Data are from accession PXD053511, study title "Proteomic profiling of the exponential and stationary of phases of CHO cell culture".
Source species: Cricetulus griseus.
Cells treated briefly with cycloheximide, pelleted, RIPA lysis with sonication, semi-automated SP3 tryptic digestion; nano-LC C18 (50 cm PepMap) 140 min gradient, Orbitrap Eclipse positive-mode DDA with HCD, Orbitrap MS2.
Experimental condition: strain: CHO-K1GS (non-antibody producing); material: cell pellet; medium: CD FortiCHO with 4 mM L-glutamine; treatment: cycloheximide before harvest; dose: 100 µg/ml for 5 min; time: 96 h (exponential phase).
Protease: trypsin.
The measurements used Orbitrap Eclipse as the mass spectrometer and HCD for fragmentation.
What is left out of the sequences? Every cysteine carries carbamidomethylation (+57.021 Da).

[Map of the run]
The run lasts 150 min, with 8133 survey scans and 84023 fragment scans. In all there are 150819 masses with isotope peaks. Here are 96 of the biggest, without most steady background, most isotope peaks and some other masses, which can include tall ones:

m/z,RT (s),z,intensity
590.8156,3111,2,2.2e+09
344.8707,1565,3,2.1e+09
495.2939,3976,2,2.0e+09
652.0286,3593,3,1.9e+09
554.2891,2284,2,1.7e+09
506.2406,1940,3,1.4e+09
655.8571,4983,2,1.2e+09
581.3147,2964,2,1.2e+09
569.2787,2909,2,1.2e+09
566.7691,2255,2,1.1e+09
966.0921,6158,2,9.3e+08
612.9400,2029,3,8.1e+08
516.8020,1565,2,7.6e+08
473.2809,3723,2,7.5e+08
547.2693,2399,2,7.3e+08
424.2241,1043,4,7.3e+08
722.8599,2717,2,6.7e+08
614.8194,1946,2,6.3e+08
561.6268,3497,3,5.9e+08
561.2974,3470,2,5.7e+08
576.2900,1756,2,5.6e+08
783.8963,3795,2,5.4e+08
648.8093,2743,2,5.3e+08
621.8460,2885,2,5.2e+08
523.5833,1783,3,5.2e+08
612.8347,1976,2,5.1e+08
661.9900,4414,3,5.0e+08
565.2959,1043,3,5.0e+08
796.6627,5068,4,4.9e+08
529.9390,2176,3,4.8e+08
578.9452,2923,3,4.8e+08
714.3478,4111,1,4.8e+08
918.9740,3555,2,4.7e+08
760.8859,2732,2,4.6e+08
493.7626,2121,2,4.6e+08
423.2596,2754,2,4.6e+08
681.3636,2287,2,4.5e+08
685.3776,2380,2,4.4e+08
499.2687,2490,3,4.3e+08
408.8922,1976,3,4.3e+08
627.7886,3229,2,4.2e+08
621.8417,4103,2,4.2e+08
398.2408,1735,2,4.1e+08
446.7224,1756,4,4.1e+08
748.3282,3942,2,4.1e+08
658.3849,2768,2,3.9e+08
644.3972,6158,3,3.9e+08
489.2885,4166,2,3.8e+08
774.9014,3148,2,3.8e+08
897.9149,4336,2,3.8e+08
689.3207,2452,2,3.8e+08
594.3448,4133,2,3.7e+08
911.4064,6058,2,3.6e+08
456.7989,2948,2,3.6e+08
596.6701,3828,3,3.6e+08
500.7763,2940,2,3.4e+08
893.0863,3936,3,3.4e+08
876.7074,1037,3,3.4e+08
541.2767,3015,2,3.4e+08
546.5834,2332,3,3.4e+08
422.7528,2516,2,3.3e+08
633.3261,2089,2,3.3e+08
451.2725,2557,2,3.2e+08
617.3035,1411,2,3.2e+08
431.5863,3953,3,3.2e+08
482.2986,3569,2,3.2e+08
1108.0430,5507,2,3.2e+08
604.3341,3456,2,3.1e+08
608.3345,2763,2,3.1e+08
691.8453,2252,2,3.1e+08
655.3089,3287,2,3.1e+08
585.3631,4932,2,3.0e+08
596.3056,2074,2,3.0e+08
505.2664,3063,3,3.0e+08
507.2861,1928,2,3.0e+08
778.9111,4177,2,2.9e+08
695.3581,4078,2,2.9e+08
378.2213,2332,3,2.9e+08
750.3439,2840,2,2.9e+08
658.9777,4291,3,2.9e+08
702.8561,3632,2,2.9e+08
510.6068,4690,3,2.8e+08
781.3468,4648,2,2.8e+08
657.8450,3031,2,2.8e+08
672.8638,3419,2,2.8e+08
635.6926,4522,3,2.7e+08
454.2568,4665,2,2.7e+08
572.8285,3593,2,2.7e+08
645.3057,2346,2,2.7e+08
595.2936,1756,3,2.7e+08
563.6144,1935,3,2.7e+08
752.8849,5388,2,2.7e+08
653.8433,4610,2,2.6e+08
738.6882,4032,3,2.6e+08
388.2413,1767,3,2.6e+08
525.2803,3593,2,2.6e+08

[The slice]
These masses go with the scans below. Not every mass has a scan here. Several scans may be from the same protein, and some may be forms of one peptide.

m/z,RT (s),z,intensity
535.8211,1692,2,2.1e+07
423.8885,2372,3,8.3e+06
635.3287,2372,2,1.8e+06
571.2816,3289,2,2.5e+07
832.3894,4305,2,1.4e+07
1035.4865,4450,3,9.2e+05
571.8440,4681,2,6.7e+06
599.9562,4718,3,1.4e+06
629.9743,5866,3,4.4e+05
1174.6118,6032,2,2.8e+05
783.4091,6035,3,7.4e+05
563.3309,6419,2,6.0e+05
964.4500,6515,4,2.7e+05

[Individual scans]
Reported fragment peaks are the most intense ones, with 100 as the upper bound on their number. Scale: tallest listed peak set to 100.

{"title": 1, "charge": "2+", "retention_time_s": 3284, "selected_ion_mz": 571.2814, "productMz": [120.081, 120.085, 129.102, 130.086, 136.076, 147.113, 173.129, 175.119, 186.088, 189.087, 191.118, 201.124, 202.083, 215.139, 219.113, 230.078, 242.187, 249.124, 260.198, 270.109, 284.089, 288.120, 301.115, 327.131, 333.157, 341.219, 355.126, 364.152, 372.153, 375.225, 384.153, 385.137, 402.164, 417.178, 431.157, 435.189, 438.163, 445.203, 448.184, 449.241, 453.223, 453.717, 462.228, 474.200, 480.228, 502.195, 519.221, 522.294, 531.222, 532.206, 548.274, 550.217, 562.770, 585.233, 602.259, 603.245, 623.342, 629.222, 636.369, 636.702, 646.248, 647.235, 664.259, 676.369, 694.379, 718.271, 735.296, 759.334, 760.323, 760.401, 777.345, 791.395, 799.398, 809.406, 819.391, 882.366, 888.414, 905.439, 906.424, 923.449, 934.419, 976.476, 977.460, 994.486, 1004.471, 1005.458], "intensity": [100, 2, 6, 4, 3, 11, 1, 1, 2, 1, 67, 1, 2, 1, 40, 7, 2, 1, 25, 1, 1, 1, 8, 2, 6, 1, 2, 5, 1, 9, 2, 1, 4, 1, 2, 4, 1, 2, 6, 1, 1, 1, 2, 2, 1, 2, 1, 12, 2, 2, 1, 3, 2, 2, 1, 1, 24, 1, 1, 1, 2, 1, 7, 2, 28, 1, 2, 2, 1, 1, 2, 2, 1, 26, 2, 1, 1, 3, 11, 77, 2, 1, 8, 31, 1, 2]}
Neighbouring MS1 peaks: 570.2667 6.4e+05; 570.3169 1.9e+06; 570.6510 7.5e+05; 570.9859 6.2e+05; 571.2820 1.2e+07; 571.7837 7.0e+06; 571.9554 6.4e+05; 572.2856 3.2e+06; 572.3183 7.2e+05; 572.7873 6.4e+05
Fragment matches: 120.081: F immonium | 129.102: y1-H2O | 130.086: y1-NH3 | 147.113: y1 | 186.088: internal AN | 191.118: a2 | 202.083: internal ND-CO | 219.113: b2 | 230.078: internal ND | 242.187: y2-H2O | 249.124: internal TF | 260.198: y2 | 270.109: internal DAT-H2O | 288.120: internal DAT | 301.115: internal AND | 333.157: b3 | 364.152: internal TFD | 372.153: internal ANDA | 375.225: y3 | 402.164: internal NDAT | 431.157: b4-NH3 | 435.189: internal DATF | 448.184: b4 | 453.223: y8-H2O 2+ | 453.717: y8-NH3 2+ | 462.228: y8 2+ | 502.195: b5-NH3 | 519.221: b5 | 522.294: y4 | 562.770: prec-NH3 2+ | 602.259: b6-H2O | 603.245: b6-NH3 | 623.342: y5 | 676.369: y6-H2O | 694.379: y6 | 791.395: y7-H2O | 809.406: y7 | 882.366: b8 | 905.439: y8-H2O | 906.424: y8-NH3 | 923.449: y8 | 976.476: y9-H2O | 977.460: y9-NH3 | 994.486: y9
Candidate: FANDATFDIK 99%

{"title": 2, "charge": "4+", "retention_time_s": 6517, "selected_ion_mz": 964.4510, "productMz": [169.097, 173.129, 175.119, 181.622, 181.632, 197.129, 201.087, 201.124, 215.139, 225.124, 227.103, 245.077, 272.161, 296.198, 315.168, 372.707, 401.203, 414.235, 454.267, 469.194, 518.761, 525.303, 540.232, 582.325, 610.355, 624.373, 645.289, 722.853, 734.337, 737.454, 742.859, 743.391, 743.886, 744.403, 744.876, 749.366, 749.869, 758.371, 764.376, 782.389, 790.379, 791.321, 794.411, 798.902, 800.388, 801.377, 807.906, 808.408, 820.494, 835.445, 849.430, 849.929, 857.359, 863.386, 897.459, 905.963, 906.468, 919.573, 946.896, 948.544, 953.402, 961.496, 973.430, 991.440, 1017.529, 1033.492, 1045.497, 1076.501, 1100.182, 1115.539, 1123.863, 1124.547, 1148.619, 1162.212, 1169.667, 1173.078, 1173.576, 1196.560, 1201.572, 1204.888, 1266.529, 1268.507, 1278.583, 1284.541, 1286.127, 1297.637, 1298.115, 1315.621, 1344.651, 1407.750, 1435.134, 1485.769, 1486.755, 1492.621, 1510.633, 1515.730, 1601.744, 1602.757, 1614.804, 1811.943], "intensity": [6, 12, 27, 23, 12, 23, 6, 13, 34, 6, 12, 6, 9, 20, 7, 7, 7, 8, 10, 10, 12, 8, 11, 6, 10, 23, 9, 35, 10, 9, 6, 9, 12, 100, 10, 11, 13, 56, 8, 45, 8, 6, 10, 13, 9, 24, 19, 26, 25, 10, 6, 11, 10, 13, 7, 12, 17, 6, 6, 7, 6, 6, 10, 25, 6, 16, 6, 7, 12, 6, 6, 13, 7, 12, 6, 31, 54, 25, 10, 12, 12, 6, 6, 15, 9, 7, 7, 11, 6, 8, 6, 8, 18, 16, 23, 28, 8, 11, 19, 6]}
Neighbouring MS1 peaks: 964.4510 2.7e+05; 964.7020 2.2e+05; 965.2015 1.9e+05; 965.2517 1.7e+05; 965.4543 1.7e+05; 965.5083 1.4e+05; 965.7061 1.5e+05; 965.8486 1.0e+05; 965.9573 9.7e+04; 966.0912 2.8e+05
Fragment matches: 175.119: y1 | 215.139: a2 | 225.124: b2-H2O | 372.707: y6 2+ | 744.403: y6 | 782.389: y20 3+ | 1033.492: y9 | 1115.539: y19-H2O 2+ | 1124.547: y19 2+ | 1173.078: y20 2+ | 1173.576: y20 2+ M+1 | 1196.560: y10 | 1204.888: y32 3+ | 1266.529: b12-H2O | 1284.541: b12 | 1286.127: y22 2+ | 1492.621: b14-H2O | 1510.633: b14 | 1602.757: y28 2+
Candidate: EIEDAAQFATADPEPPLEELGYHIYSSDPPFEVR with a sodium ion in place of a proton (+21.982 Da); the site is not settled 40%; or another sequence or form 60%

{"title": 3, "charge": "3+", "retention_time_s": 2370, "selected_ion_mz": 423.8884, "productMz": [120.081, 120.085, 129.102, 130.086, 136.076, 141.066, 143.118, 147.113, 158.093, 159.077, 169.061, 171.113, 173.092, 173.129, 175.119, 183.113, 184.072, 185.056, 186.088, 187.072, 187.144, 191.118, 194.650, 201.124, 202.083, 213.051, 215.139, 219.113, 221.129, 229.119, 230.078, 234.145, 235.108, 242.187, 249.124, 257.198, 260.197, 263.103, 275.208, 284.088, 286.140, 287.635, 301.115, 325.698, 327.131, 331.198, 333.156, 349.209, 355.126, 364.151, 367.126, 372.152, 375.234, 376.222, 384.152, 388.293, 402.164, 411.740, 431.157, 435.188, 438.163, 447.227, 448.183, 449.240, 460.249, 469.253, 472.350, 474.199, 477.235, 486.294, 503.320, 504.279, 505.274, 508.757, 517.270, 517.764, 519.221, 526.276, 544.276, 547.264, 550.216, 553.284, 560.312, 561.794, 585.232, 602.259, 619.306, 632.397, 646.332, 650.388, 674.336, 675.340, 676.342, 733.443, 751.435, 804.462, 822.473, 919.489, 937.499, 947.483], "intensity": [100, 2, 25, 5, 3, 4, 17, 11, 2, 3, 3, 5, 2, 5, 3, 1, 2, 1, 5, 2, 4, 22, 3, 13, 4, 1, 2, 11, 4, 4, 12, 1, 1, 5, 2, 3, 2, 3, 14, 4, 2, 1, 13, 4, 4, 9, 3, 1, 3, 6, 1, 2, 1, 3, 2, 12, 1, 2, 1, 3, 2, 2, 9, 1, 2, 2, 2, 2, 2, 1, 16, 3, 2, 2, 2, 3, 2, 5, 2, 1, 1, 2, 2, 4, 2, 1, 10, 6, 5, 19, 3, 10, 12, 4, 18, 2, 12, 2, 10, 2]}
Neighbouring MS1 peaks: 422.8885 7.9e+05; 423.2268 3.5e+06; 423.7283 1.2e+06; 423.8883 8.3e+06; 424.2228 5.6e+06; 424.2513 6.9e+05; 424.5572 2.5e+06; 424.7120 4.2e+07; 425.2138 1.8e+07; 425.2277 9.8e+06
Compared with scan 1, the neutral mass is about 128.10 Da heavier. The peaks in common include that scan's b2, b3, b4, b5 and y1. Shifted by that mass: that scan's y2 to 388.293 (y3 here), y3 to 503.320 (y4 here), y4 to 650.388 (y5 here), y5 to 751.435 (y6 here), y6 to 822.473 (y7 here).
Fragment matches: 120.081: F immonium | 129.102: y1-H2O | 130.086: y1-NH3 | 147.113: y1 | 158.093: internal AN-CO | 159.077: internal DA-CO | 173.092: internal AT | 186.088: internal AN | 187.072: internal DA | 191.118: a2 | 194.650: y3 2+ | 201.124: internal DI-CO | 202.083: internal ND-CO | 219.113: b2 | 221.129: internal TF-CO | 229.119: internal DI | 230.078: internal ND | 235.108: internal FD-CO | 242.187: internal IK | 249.124: internal TF | 257.198: y2-H2O | 263.103: internal FD | 275.208: y2 | 301.115: internal AND | 325.698: y5 2+ | 333.156: b3 | 364.151: internal TFD | 372.152: internal ANDA | 376.222: y6 2+ | 388.293: y3 | 402.164: internal NDAT | 411.740: y7 2+ | 431.157: b4-NH3 | 435.188: internal DATF | 448.183: b4 | 460.249: y8-H2O 2+ | 469.253: y8 2+ | 477.235: internal TFDI | 486.294: y4-NH3 | 503.320: y4 | 504.279: internal FDIK | 517.270: y9-H2O 2+ | 517.764: y9-NH3 2+ | 519.221: b5 | 526.276: y9 2+ | 553.284: y10-NH3 2+ | 561.794: y10 2+ | 602.259: b6-H2O | 650.388: y5 | 751.435: y6 | 804.462: y7-H2O | 822.473: y7 | 919.489: y8-H2O | 937.499: y8
Candidate: FANDATFDIKK 99%

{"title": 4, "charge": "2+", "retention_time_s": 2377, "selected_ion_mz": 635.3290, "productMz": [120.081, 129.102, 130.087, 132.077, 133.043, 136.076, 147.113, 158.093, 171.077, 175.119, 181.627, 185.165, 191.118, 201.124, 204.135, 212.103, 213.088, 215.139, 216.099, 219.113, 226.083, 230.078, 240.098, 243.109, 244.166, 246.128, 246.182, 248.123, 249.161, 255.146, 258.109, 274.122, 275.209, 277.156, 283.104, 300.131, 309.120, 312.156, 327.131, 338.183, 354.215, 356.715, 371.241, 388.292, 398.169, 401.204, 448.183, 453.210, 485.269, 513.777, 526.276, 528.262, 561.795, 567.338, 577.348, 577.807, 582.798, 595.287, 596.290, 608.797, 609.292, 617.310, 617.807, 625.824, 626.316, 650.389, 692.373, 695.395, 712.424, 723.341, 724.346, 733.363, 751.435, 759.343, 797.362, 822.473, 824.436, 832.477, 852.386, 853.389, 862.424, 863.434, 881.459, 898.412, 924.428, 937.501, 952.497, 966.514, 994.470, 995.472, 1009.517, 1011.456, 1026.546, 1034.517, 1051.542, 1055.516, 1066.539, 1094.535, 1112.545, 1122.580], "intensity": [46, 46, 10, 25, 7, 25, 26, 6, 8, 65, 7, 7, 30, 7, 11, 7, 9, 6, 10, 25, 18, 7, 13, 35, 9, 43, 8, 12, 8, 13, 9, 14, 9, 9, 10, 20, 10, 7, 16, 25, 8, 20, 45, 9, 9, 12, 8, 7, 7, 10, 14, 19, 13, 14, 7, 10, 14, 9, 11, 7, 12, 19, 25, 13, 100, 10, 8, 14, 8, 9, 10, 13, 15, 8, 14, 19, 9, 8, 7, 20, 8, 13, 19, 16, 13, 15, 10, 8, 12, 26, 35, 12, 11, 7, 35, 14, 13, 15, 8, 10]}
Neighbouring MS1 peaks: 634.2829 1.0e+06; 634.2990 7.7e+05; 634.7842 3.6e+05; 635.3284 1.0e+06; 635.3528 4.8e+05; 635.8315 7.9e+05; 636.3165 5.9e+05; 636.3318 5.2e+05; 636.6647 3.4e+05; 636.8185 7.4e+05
The same neutral mass as scan 3, at another charge and at about the same time. Recurring here: scan 3's y2, y3, y5, y6, y7, y8, y9 2+ and y10 2+.
Fragment matches: 120.081: F immonium | 129.102: y1-H2O | 130.087: y1-NH3 | 147.113: y1 | 191.118: a2 | 219.113: b2 | 275.209: y2 | 388.292: y3 | 448.183: b4 | 526.276: y9 2+ | 561.795: y10 2+ | 650.389: y5 | 751.435: y6 | 822.473: y7 | 937.501: y8 | 1034.517: y9-NH3 | 1051.542: y9 | 1122.580: y10
Candidate: FANDATFDIKK 99%

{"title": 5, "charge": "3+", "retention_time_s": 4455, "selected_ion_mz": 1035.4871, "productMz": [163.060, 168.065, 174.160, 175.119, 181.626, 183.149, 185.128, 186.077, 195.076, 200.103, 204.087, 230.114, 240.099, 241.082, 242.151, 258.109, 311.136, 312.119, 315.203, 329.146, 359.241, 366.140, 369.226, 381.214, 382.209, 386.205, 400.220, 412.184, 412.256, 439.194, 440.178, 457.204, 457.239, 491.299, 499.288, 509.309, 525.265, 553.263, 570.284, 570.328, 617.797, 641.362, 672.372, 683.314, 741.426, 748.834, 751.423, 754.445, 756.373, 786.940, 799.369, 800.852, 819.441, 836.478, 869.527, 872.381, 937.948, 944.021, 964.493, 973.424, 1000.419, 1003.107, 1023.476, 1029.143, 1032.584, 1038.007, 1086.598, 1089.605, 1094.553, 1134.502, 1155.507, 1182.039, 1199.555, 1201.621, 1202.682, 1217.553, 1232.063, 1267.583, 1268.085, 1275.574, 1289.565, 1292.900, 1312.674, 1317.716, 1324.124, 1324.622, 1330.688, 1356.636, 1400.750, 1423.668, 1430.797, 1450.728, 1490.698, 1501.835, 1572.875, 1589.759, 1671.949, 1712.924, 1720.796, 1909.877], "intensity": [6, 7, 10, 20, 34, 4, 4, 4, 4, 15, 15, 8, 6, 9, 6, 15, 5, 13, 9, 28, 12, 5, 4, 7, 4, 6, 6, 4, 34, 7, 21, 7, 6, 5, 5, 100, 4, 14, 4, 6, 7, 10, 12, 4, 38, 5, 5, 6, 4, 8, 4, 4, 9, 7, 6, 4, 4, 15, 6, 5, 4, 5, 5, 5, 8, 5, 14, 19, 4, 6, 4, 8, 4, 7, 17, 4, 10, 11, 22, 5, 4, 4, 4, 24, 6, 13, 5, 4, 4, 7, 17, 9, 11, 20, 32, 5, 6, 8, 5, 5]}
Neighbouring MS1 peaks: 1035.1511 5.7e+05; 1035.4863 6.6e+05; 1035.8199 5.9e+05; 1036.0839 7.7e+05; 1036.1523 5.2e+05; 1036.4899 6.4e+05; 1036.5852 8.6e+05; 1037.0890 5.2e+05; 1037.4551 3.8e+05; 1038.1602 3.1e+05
Fragment matches: 185.128: internal LA | 200.103: internal AQ | 230.114: a2 | 240.099: b2-H2O | 241.082: b2-NH3 | 242.151: internal QL | 258.109: b2 | 311.136: b3-H2O | 312.119: b3-NH3 | 315.203: y3 | 329.146: b3 | 412.256: y4 | 439.194: b4-H2O | 440.178: b4-NH3 | 457.204: b4 | 509.309: y5 | 553.263: b5-NH3 | 570.284: b5 | 617.797: b13-H2O 2+ | 672.372: y6 | 683.314: b14-H2O 2+ | 748.834: b15-H2O 2+ | 819.441: y7 | 1000.419: b19-H2O 2+ | 1023.476: y18 2+ | 1029.143: prec-H2O 3+ | 1086.598: y10 | 1201.621: y11 | 1232.063: y23 2+ | 1267.583: y24 2+ | 1268.085: y24 2+ M+1 | 1289.565: b24-NH3 2+ | 1324.124: y25 2+ | 1324.622: y25 2+ M+1 | 1423.668: y27 2+ | 1490.698: y13 | 1589.759: y14 | 1720.796: y15
Candidate: QEAQLATGASTHGMMVCEDGPIFYPPPAK picked at isotope +1 99%

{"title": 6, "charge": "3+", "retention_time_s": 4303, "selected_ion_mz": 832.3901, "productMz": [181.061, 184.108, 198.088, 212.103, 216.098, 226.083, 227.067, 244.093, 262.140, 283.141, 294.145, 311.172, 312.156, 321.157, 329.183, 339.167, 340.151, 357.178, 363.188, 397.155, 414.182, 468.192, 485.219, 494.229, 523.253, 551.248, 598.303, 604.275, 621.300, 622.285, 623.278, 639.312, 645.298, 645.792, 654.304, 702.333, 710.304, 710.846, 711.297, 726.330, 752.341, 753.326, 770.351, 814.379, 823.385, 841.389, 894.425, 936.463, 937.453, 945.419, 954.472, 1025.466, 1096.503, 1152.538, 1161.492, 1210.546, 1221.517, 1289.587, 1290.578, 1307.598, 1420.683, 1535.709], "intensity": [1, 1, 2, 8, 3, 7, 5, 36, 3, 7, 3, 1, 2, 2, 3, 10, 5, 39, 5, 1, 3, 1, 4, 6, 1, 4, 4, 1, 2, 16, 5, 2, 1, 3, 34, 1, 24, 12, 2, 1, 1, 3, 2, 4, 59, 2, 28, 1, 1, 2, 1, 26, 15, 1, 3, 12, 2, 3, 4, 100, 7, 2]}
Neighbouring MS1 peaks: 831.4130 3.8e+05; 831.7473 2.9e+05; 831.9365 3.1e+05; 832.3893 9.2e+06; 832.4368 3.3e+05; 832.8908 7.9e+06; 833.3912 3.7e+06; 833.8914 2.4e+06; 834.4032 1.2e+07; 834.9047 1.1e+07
Fragment matches: nothing assigned
Candidate: not identified

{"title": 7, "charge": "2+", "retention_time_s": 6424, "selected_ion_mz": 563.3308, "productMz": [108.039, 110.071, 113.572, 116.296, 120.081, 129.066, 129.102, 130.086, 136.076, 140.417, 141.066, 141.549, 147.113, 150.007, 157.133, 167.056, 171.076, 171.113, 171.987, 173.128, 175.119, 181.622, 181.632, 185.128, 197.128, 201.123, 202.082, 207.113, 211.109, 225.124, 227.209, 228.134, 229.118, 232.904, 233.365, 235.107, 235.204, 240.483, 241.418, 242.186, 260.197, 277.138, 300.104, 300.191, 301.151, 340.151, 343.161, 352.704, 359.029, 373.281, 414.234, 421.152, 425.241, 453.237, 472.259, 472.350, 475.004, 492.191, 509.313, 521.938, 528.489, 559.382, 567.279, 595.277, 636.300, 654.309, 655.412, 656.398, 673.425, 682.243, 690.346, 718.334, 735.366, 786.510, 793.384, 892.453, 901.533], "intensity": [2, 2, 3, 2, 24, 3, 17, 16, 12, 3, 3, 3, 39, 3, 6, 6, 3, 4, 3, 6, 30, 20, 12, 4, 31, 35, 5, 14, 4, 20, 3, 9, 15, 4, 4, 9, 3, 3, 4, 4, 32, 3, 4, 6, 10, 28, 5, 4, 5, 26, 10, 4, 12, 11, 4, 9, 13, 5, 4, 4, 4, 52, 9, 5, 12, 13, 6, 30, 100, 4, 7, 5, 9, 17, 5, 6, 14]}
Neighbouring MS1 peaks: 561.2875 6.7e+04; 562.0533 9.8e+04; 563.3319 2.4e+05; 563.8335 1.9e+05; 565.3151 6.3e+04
Fragment matches: 129.102: y1-H2O | 130.086: y1-NH3 | 147.113: y1 | 197.128: a2 | 201.123: internal LD-CO | 202.082: internal NS | 207.113: b2-H2O | 225.124: b2 | 228.134: internal LN | 229.118: internal LD | 242.186: y2-H2O | 260.197: y2 | 300.191: internal SVL | 301.151: internal NSV | 340.151: b3 | 343.161: internal DLN | 373.281: y3 | 414.234: internal LNSV | 425.241: a4 | 453.237: b4 | 472.350: y4 | 559.382: y5 | 567.279: b5 | 636.300: b6-H2O | 654.309: b6 | 655.412: y6-H2O | 656.398: y6-NH3 | 673.425: y6 | 735.366: b7-H2O | 786.510: y7 | 901.533: y8
Candidate: [Gln->pyro-Glu]-QLDLNSVLLK 99%

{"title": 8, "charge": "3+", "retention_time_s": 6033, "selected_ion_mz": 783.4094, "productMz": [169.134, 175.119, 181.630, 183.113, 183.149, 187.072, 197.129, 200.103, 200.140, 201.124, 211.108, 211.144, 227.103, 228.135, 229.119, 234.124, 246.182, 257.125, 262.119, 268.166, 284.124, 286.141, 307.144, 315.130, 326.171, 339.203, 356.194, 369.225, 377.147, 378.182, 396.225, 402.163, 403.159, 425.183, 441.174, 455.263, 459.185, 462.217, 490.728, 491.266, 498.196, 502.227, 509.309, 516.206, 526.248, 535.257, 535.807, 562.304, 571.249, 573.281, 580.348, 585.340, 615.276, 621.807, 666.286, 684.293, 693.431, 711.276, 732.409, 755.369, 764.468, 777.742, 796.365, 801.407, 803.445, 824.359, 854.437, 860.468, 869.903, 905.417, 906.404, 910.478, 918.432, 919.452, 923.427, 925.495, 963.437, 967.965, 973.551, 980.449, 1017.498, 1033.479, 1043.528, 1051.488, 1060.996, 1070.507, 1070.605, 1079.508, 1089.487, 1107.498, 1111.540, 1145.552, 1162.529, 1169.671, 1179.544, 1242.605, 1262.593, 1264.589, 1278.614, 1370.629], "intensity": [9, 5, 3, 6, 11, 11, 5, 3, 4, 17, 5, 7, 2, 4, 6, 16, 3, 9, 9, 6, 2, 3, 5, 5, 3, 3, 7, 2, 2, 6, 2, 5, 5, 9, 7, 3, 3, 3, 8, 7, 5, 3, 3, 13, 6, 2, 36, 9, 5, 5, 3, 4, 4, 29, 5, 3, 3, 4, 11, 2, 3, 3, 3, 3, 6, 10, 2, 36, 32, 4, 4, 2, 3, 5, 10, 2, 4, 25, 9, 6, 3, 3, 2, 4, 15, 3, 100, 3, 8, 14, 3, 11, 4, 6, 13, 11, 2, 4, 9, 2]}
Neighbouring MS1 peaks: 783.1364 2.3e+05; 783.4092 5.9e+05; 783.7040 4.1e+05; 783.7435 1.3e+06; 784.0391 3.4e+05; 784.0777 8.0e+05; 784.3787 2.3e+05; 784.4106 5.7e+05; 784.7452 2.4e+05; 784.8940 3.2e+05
Fragment matches: 169.134: internal VP-CO | 183.149: internal PL-CO | 197.129: internal VP | 200.103: internal AQ | 200.140: internal QV-CO | 211.144: internal PL | 228.135: internal QV | 234.124: a2 | 257.125: internal GAQ | 262.119: b2 | 268.166: internal PLG | 286.141: internal N[Deamidated]GI | 307.144: y2 | 339.203: internal PLGA | 356.194: internal VGAQ | 378.182: y3 | 396.225: internal AQVP | 425.183: b3 | 491.266: y4 | 509.309: internal PLGAGI | 535.807: y11 2+ | 562.304: y5 | 585.340: y12 2+ | 711.276: b7 | 732.409: y7 | 796.365: a8 | 803.445: y8 | 824.359: b8 | 860.468: y9 | 905.417: b9-H2O | 906.404: b9-NH3 | 923.427: b9 | 925.495: y20-NH3 2+ | 973.551: y10 | 980.449: b10 | 1033.479: b11-H2O | 1051.488: b11 | 1070.605: y11 | 1162.529: b12-NH3 | 1169.671: y12 | 1179.544: b12 | 1278.614: b13
Candidate: NFYGGN[Deamidated]GIVGAQVPLGAGIALACK 95%

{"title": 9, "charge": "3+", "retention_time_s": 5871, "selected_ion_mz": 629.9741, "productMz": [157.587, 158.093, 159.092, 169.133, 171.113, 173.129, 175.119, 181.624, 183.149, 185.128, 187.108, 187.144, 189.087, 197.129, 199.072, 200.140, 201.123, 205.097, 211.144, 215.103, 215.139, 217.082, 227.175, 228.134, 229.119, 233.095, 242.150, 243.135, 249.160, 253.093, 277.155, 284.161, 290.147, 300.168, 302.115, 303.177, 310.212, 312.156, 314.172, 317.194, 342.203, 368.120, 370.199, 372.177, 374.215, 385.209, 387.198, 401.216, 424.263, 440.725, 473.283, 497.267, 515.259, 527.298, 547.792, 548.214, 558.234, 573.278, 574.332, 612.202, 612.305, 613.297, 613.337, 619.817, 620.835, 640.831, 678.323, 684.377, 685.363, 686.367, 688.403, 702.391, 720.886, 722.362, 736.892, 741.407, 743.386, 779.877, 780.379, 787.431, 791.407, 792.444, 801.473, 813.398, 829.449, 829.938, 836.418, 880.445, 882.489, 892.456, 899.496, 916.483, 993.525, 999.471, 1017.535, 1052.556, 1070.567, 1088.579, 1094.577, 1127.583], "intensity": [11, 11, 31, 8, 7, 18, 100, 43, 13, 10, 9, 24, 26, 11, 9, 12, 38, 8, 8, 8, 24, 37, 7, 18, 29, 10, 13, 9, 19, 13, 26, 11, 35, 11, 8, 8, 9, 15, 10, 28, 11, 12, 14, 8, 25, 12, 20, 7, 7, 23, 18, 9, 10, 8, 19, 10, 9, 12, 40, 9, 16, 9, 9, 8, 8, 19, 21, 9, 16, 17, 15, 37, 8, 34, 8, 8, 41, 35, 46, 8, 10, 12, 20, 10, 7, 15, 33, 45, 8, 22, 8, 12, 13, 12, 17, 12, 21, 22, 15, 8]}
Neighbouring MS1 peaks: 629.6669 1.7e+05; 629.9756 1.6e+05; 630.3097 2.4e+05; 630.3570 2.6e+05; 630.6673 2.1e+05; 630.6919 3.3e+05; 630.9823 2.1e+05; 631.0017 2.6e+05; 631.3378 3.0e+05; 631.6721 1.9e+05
Fragment matches: 158.093: y1-NH3 | 159.092: W immonium | 175.119: y1 | 189.087: a2 | 199.072: b2-H2O | 217.082: b2 | 290.147: y2 | 312.156: b3-H2O | 387.198: y3 | 401.216: internal WTI | 440.725: y7 2+ | 497.267: y8 2+ | 547.792: y9 2+ | 573.278: y4 | 640.831: y10 2+ | 686.367: y5 | 722.362: y11 2+ | 743.386: y6 | 779.877: y12 2+ | 780.379: y12 2+ M+1 | 836.418: y13 2+ | 880.445: y7 | 993.525: y8 | 1094.577: y9
Candidate: DTLDYWTIHGLWPDR 99%
Probably co-isolated: LYIGLAGLATDVQTVAQR [z=3] - 277.155: b2 | 303.177: y2 | 374.215: y3 | 473.283: y4 | 574.332: y5 | 688.403: b7 | 702.391: y6 | 916.483: y8 | 1017.535: y9

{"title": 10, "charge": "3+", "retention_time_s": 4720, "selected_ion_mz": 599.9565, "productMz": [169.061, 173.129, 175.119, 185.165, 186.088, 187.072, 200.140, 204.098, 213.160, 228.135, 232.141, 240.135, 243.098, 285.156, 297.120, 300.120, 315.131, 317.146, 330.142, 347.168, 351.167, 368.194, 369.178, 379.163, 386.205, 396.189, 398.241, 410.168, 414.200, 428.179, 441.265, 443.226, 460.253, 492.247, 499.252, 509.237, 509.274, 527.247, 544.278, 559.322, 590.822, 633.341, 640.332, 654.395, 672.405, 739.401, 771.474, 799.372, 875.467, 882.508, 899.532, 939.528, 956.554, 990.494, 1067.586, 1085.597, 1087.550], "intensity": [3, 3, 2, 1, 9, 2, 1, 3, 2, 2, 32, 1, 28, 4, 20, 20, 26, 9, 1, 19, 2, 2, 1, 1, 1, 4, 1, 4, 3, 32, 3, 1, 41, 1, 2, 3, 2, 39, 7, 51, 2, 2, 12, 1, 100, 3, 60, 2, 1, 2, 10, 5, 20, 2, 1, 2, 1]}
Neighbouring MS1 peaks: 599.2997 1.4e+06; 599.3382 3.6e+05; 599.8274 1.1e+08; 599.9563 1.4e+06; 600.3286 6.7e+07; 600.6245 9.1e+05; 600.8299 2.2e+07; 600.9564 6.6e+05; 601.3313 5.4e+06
Fragment matches: nothing assigned
Candidate: no reliable match

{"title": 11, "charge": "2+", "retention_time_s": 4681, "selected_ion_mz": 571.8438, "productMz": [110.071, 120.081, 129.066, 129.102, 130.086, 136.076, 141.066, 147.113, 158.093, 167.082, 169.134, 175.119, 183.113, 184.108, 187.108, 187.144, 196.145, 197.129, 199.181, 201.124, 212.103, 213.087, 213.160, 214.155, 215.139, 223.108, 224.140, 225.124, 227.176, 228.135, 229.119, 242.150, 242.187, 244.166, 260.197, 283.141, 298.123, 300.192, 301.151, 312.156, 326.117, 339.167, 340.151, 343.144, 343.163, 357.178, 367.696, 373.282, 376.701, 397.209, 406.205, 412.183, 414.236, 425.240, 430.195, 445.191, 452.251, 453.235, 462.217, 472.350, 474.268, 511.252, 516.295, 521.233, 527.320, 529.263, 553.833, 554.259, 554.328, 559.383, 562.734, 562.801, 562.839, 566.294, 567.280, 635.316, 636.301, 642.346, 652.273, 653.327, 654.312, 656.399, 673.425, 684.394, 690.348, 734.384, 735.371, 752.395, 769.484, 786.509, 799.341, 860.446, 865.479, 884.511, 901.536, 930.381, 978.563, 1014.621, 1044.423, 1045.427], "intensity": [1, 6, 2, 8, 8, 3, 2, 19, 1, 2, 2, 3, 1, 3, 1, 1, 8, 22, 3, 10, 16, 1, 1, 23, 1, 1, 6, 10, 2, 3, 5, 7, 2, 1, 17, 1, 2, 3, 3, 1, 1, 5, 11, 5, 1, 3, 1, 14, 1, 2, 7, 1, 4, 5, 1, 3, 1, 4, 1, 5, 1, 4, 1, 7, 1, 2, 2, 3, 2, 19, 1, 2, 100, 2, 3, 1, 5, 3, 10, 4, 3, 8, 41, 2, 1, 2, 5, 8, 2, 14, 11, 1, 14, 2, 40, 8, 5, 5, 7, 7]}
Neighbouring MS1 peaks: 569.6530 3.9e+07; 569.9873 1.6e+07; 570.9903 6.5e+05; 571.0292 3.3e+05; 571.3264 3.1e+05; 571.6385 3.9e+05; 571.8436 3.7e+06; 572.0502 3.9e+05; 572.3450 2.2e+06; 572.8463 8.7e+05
Relative to scan 7, this peptide measures about 17.03 Da heavier. Recurring here: scan 7's y1, y2, y3, y4, y5, y6, y7 and y8. Shifted by that mass: that scan's b2 to 242.150, b3 to 357.178.
Fragment matches: 129.102: y1-H2O | 130.086: y1-NH3 | 147.113: y1 | 187.108: internal SV | 199.181: internal LL-CO | 201.124: internal LD-CO | 213.160: internal VL | 214.155: a2 | 224.140: b2-H2O | 225.124: b2-NH3 | 227.176: internal LL | 228.135: internal LN | 229.119: internal LD | 242.150: b2 | 242.187: y2-H2O | 260.197: y2 | 283.141: internal NSV-H2O | 300.192: internal SVL | 301.151: internal NSV | 339.167: b3-H2O | 340.151: b3-NH3 | 343.163: internal DLN | 357.178: b3 | 373.282: y3 | 414.236: internal LNSV | 430.195: internal DLNS | 452.251: b4-H2O | 453.235: b4-NH3 | 472.350: y4 | 559.383: y5 | 562.839: prec-H2O 2+ | 566.294: b5-H2O | 567.280: b5-NH3 | 653.327: b6-H2O | 654.312: b6-NH3 | 656.399: y6-NH3 | 673.425: y6 | 752.395: b7-H2O | 769.484: y7-NH3 | 786.509: y7 | 865.479: b8-H2O | 884.511: y8-NH3 | 901.536: y8 | 978.563: b9-H2O | 1014.621: y9
Candidate: QLDLNSVLLK 99%

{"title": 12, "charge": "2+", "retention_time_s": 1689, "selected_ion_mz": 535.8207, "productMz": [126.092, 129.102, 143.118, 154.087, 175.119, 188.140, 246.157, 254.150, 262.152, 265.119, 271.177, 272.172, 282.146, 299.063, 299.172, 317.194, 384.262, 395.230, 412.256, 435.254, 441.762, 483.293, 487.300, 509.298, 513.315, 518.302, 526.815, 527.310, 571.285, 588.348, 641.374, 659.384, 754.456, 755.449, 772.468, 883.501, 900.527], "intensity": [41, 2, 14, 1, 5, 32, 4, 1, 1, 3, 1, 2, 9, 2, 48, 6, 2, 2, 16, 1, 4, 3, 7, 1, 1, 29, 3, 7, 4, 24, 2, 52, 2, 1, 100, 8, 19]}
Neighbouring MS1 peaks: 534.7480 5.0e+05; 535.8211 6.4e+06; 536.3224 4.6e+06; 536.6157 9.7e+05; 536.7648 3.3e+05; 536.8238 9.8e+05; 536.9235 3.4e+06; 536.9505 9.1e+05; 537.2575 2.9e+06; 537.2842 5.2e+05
Fragment matches: 143.118: a2 | 175.119: y1 | 246.157: y2 | 271.177: a3 | 282.146: b3-NH3 | 299.172: b3 | 441.762: y8-H2O 2+ | 526.815: prec-H2O 2+ | 527.310: prec-NH3 2+ | 754.456: y7-H2O | 755.449: y7-NH3 | 772.468: y7 | 883.501: y8-NH3 | 900.527: y8
Candidate: AVQTSKLPAR 65%; or another sequence or form 35%

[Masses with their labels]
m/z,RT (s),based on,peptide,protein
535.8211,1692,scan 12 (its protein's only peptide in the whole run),AVQTSKLPAR (uncertain),"Cdr2, if the peptide is right (rests on one peptide)"
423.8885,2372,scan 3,FANDATFDIKK,Pdha1
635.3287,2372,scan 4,FANDATFDIKK,Pdha1
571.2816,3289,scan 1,FANDATFDIK,Pdha1
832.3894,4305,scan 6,unknown,-
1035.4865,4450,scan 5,QEAQLATGASTHGMMVCEDGPIFYPPPAK picked at isotope +1,Rnaset2
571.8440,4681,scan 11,QLDLNSVLLK,Rnaset2
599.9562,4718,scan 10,unknown,-
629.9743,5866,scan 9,DTLDYWTIHGLWPDR,Rnaset2
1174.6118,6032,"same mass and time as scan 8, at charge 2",NFYGGN[Deamidated]GIVGAQVPLGAGIALACK,Pdha1
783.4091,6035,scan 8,NFYGGN[Deamidated]GIVGAQVPLGAGIALACK,Pdha1
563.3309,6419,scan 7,[Gln->pyro-Glu]-QLDLNSVLLK,Rnaset2
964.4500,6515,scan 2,EIEDAAQFATADPEPPLEELGYHIYSSDPPFEVR with a sodium ion in place of a proton (+21.982 Da) (unlocalised) (only a guess),"Pdha1, if the peptide is right"

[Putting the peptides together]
- Scans 1, 3, 4 and 8: 3 peptides of Pyruvate dehydrogenase E1 component subunit alpha (Pdha1, G3H5K6). These scans cover residues 30-40 and 159-182 of its 390 residues. Scan 2 may belong here too.
- Scans 5, 7, 9 and 11: 3 peptides of Ribonuclease T2 isoform X1 (Rnaset2, A0A8C2N4F0). These scans cover residues 61-75, 148-157 and 228-256 of its 259 residues.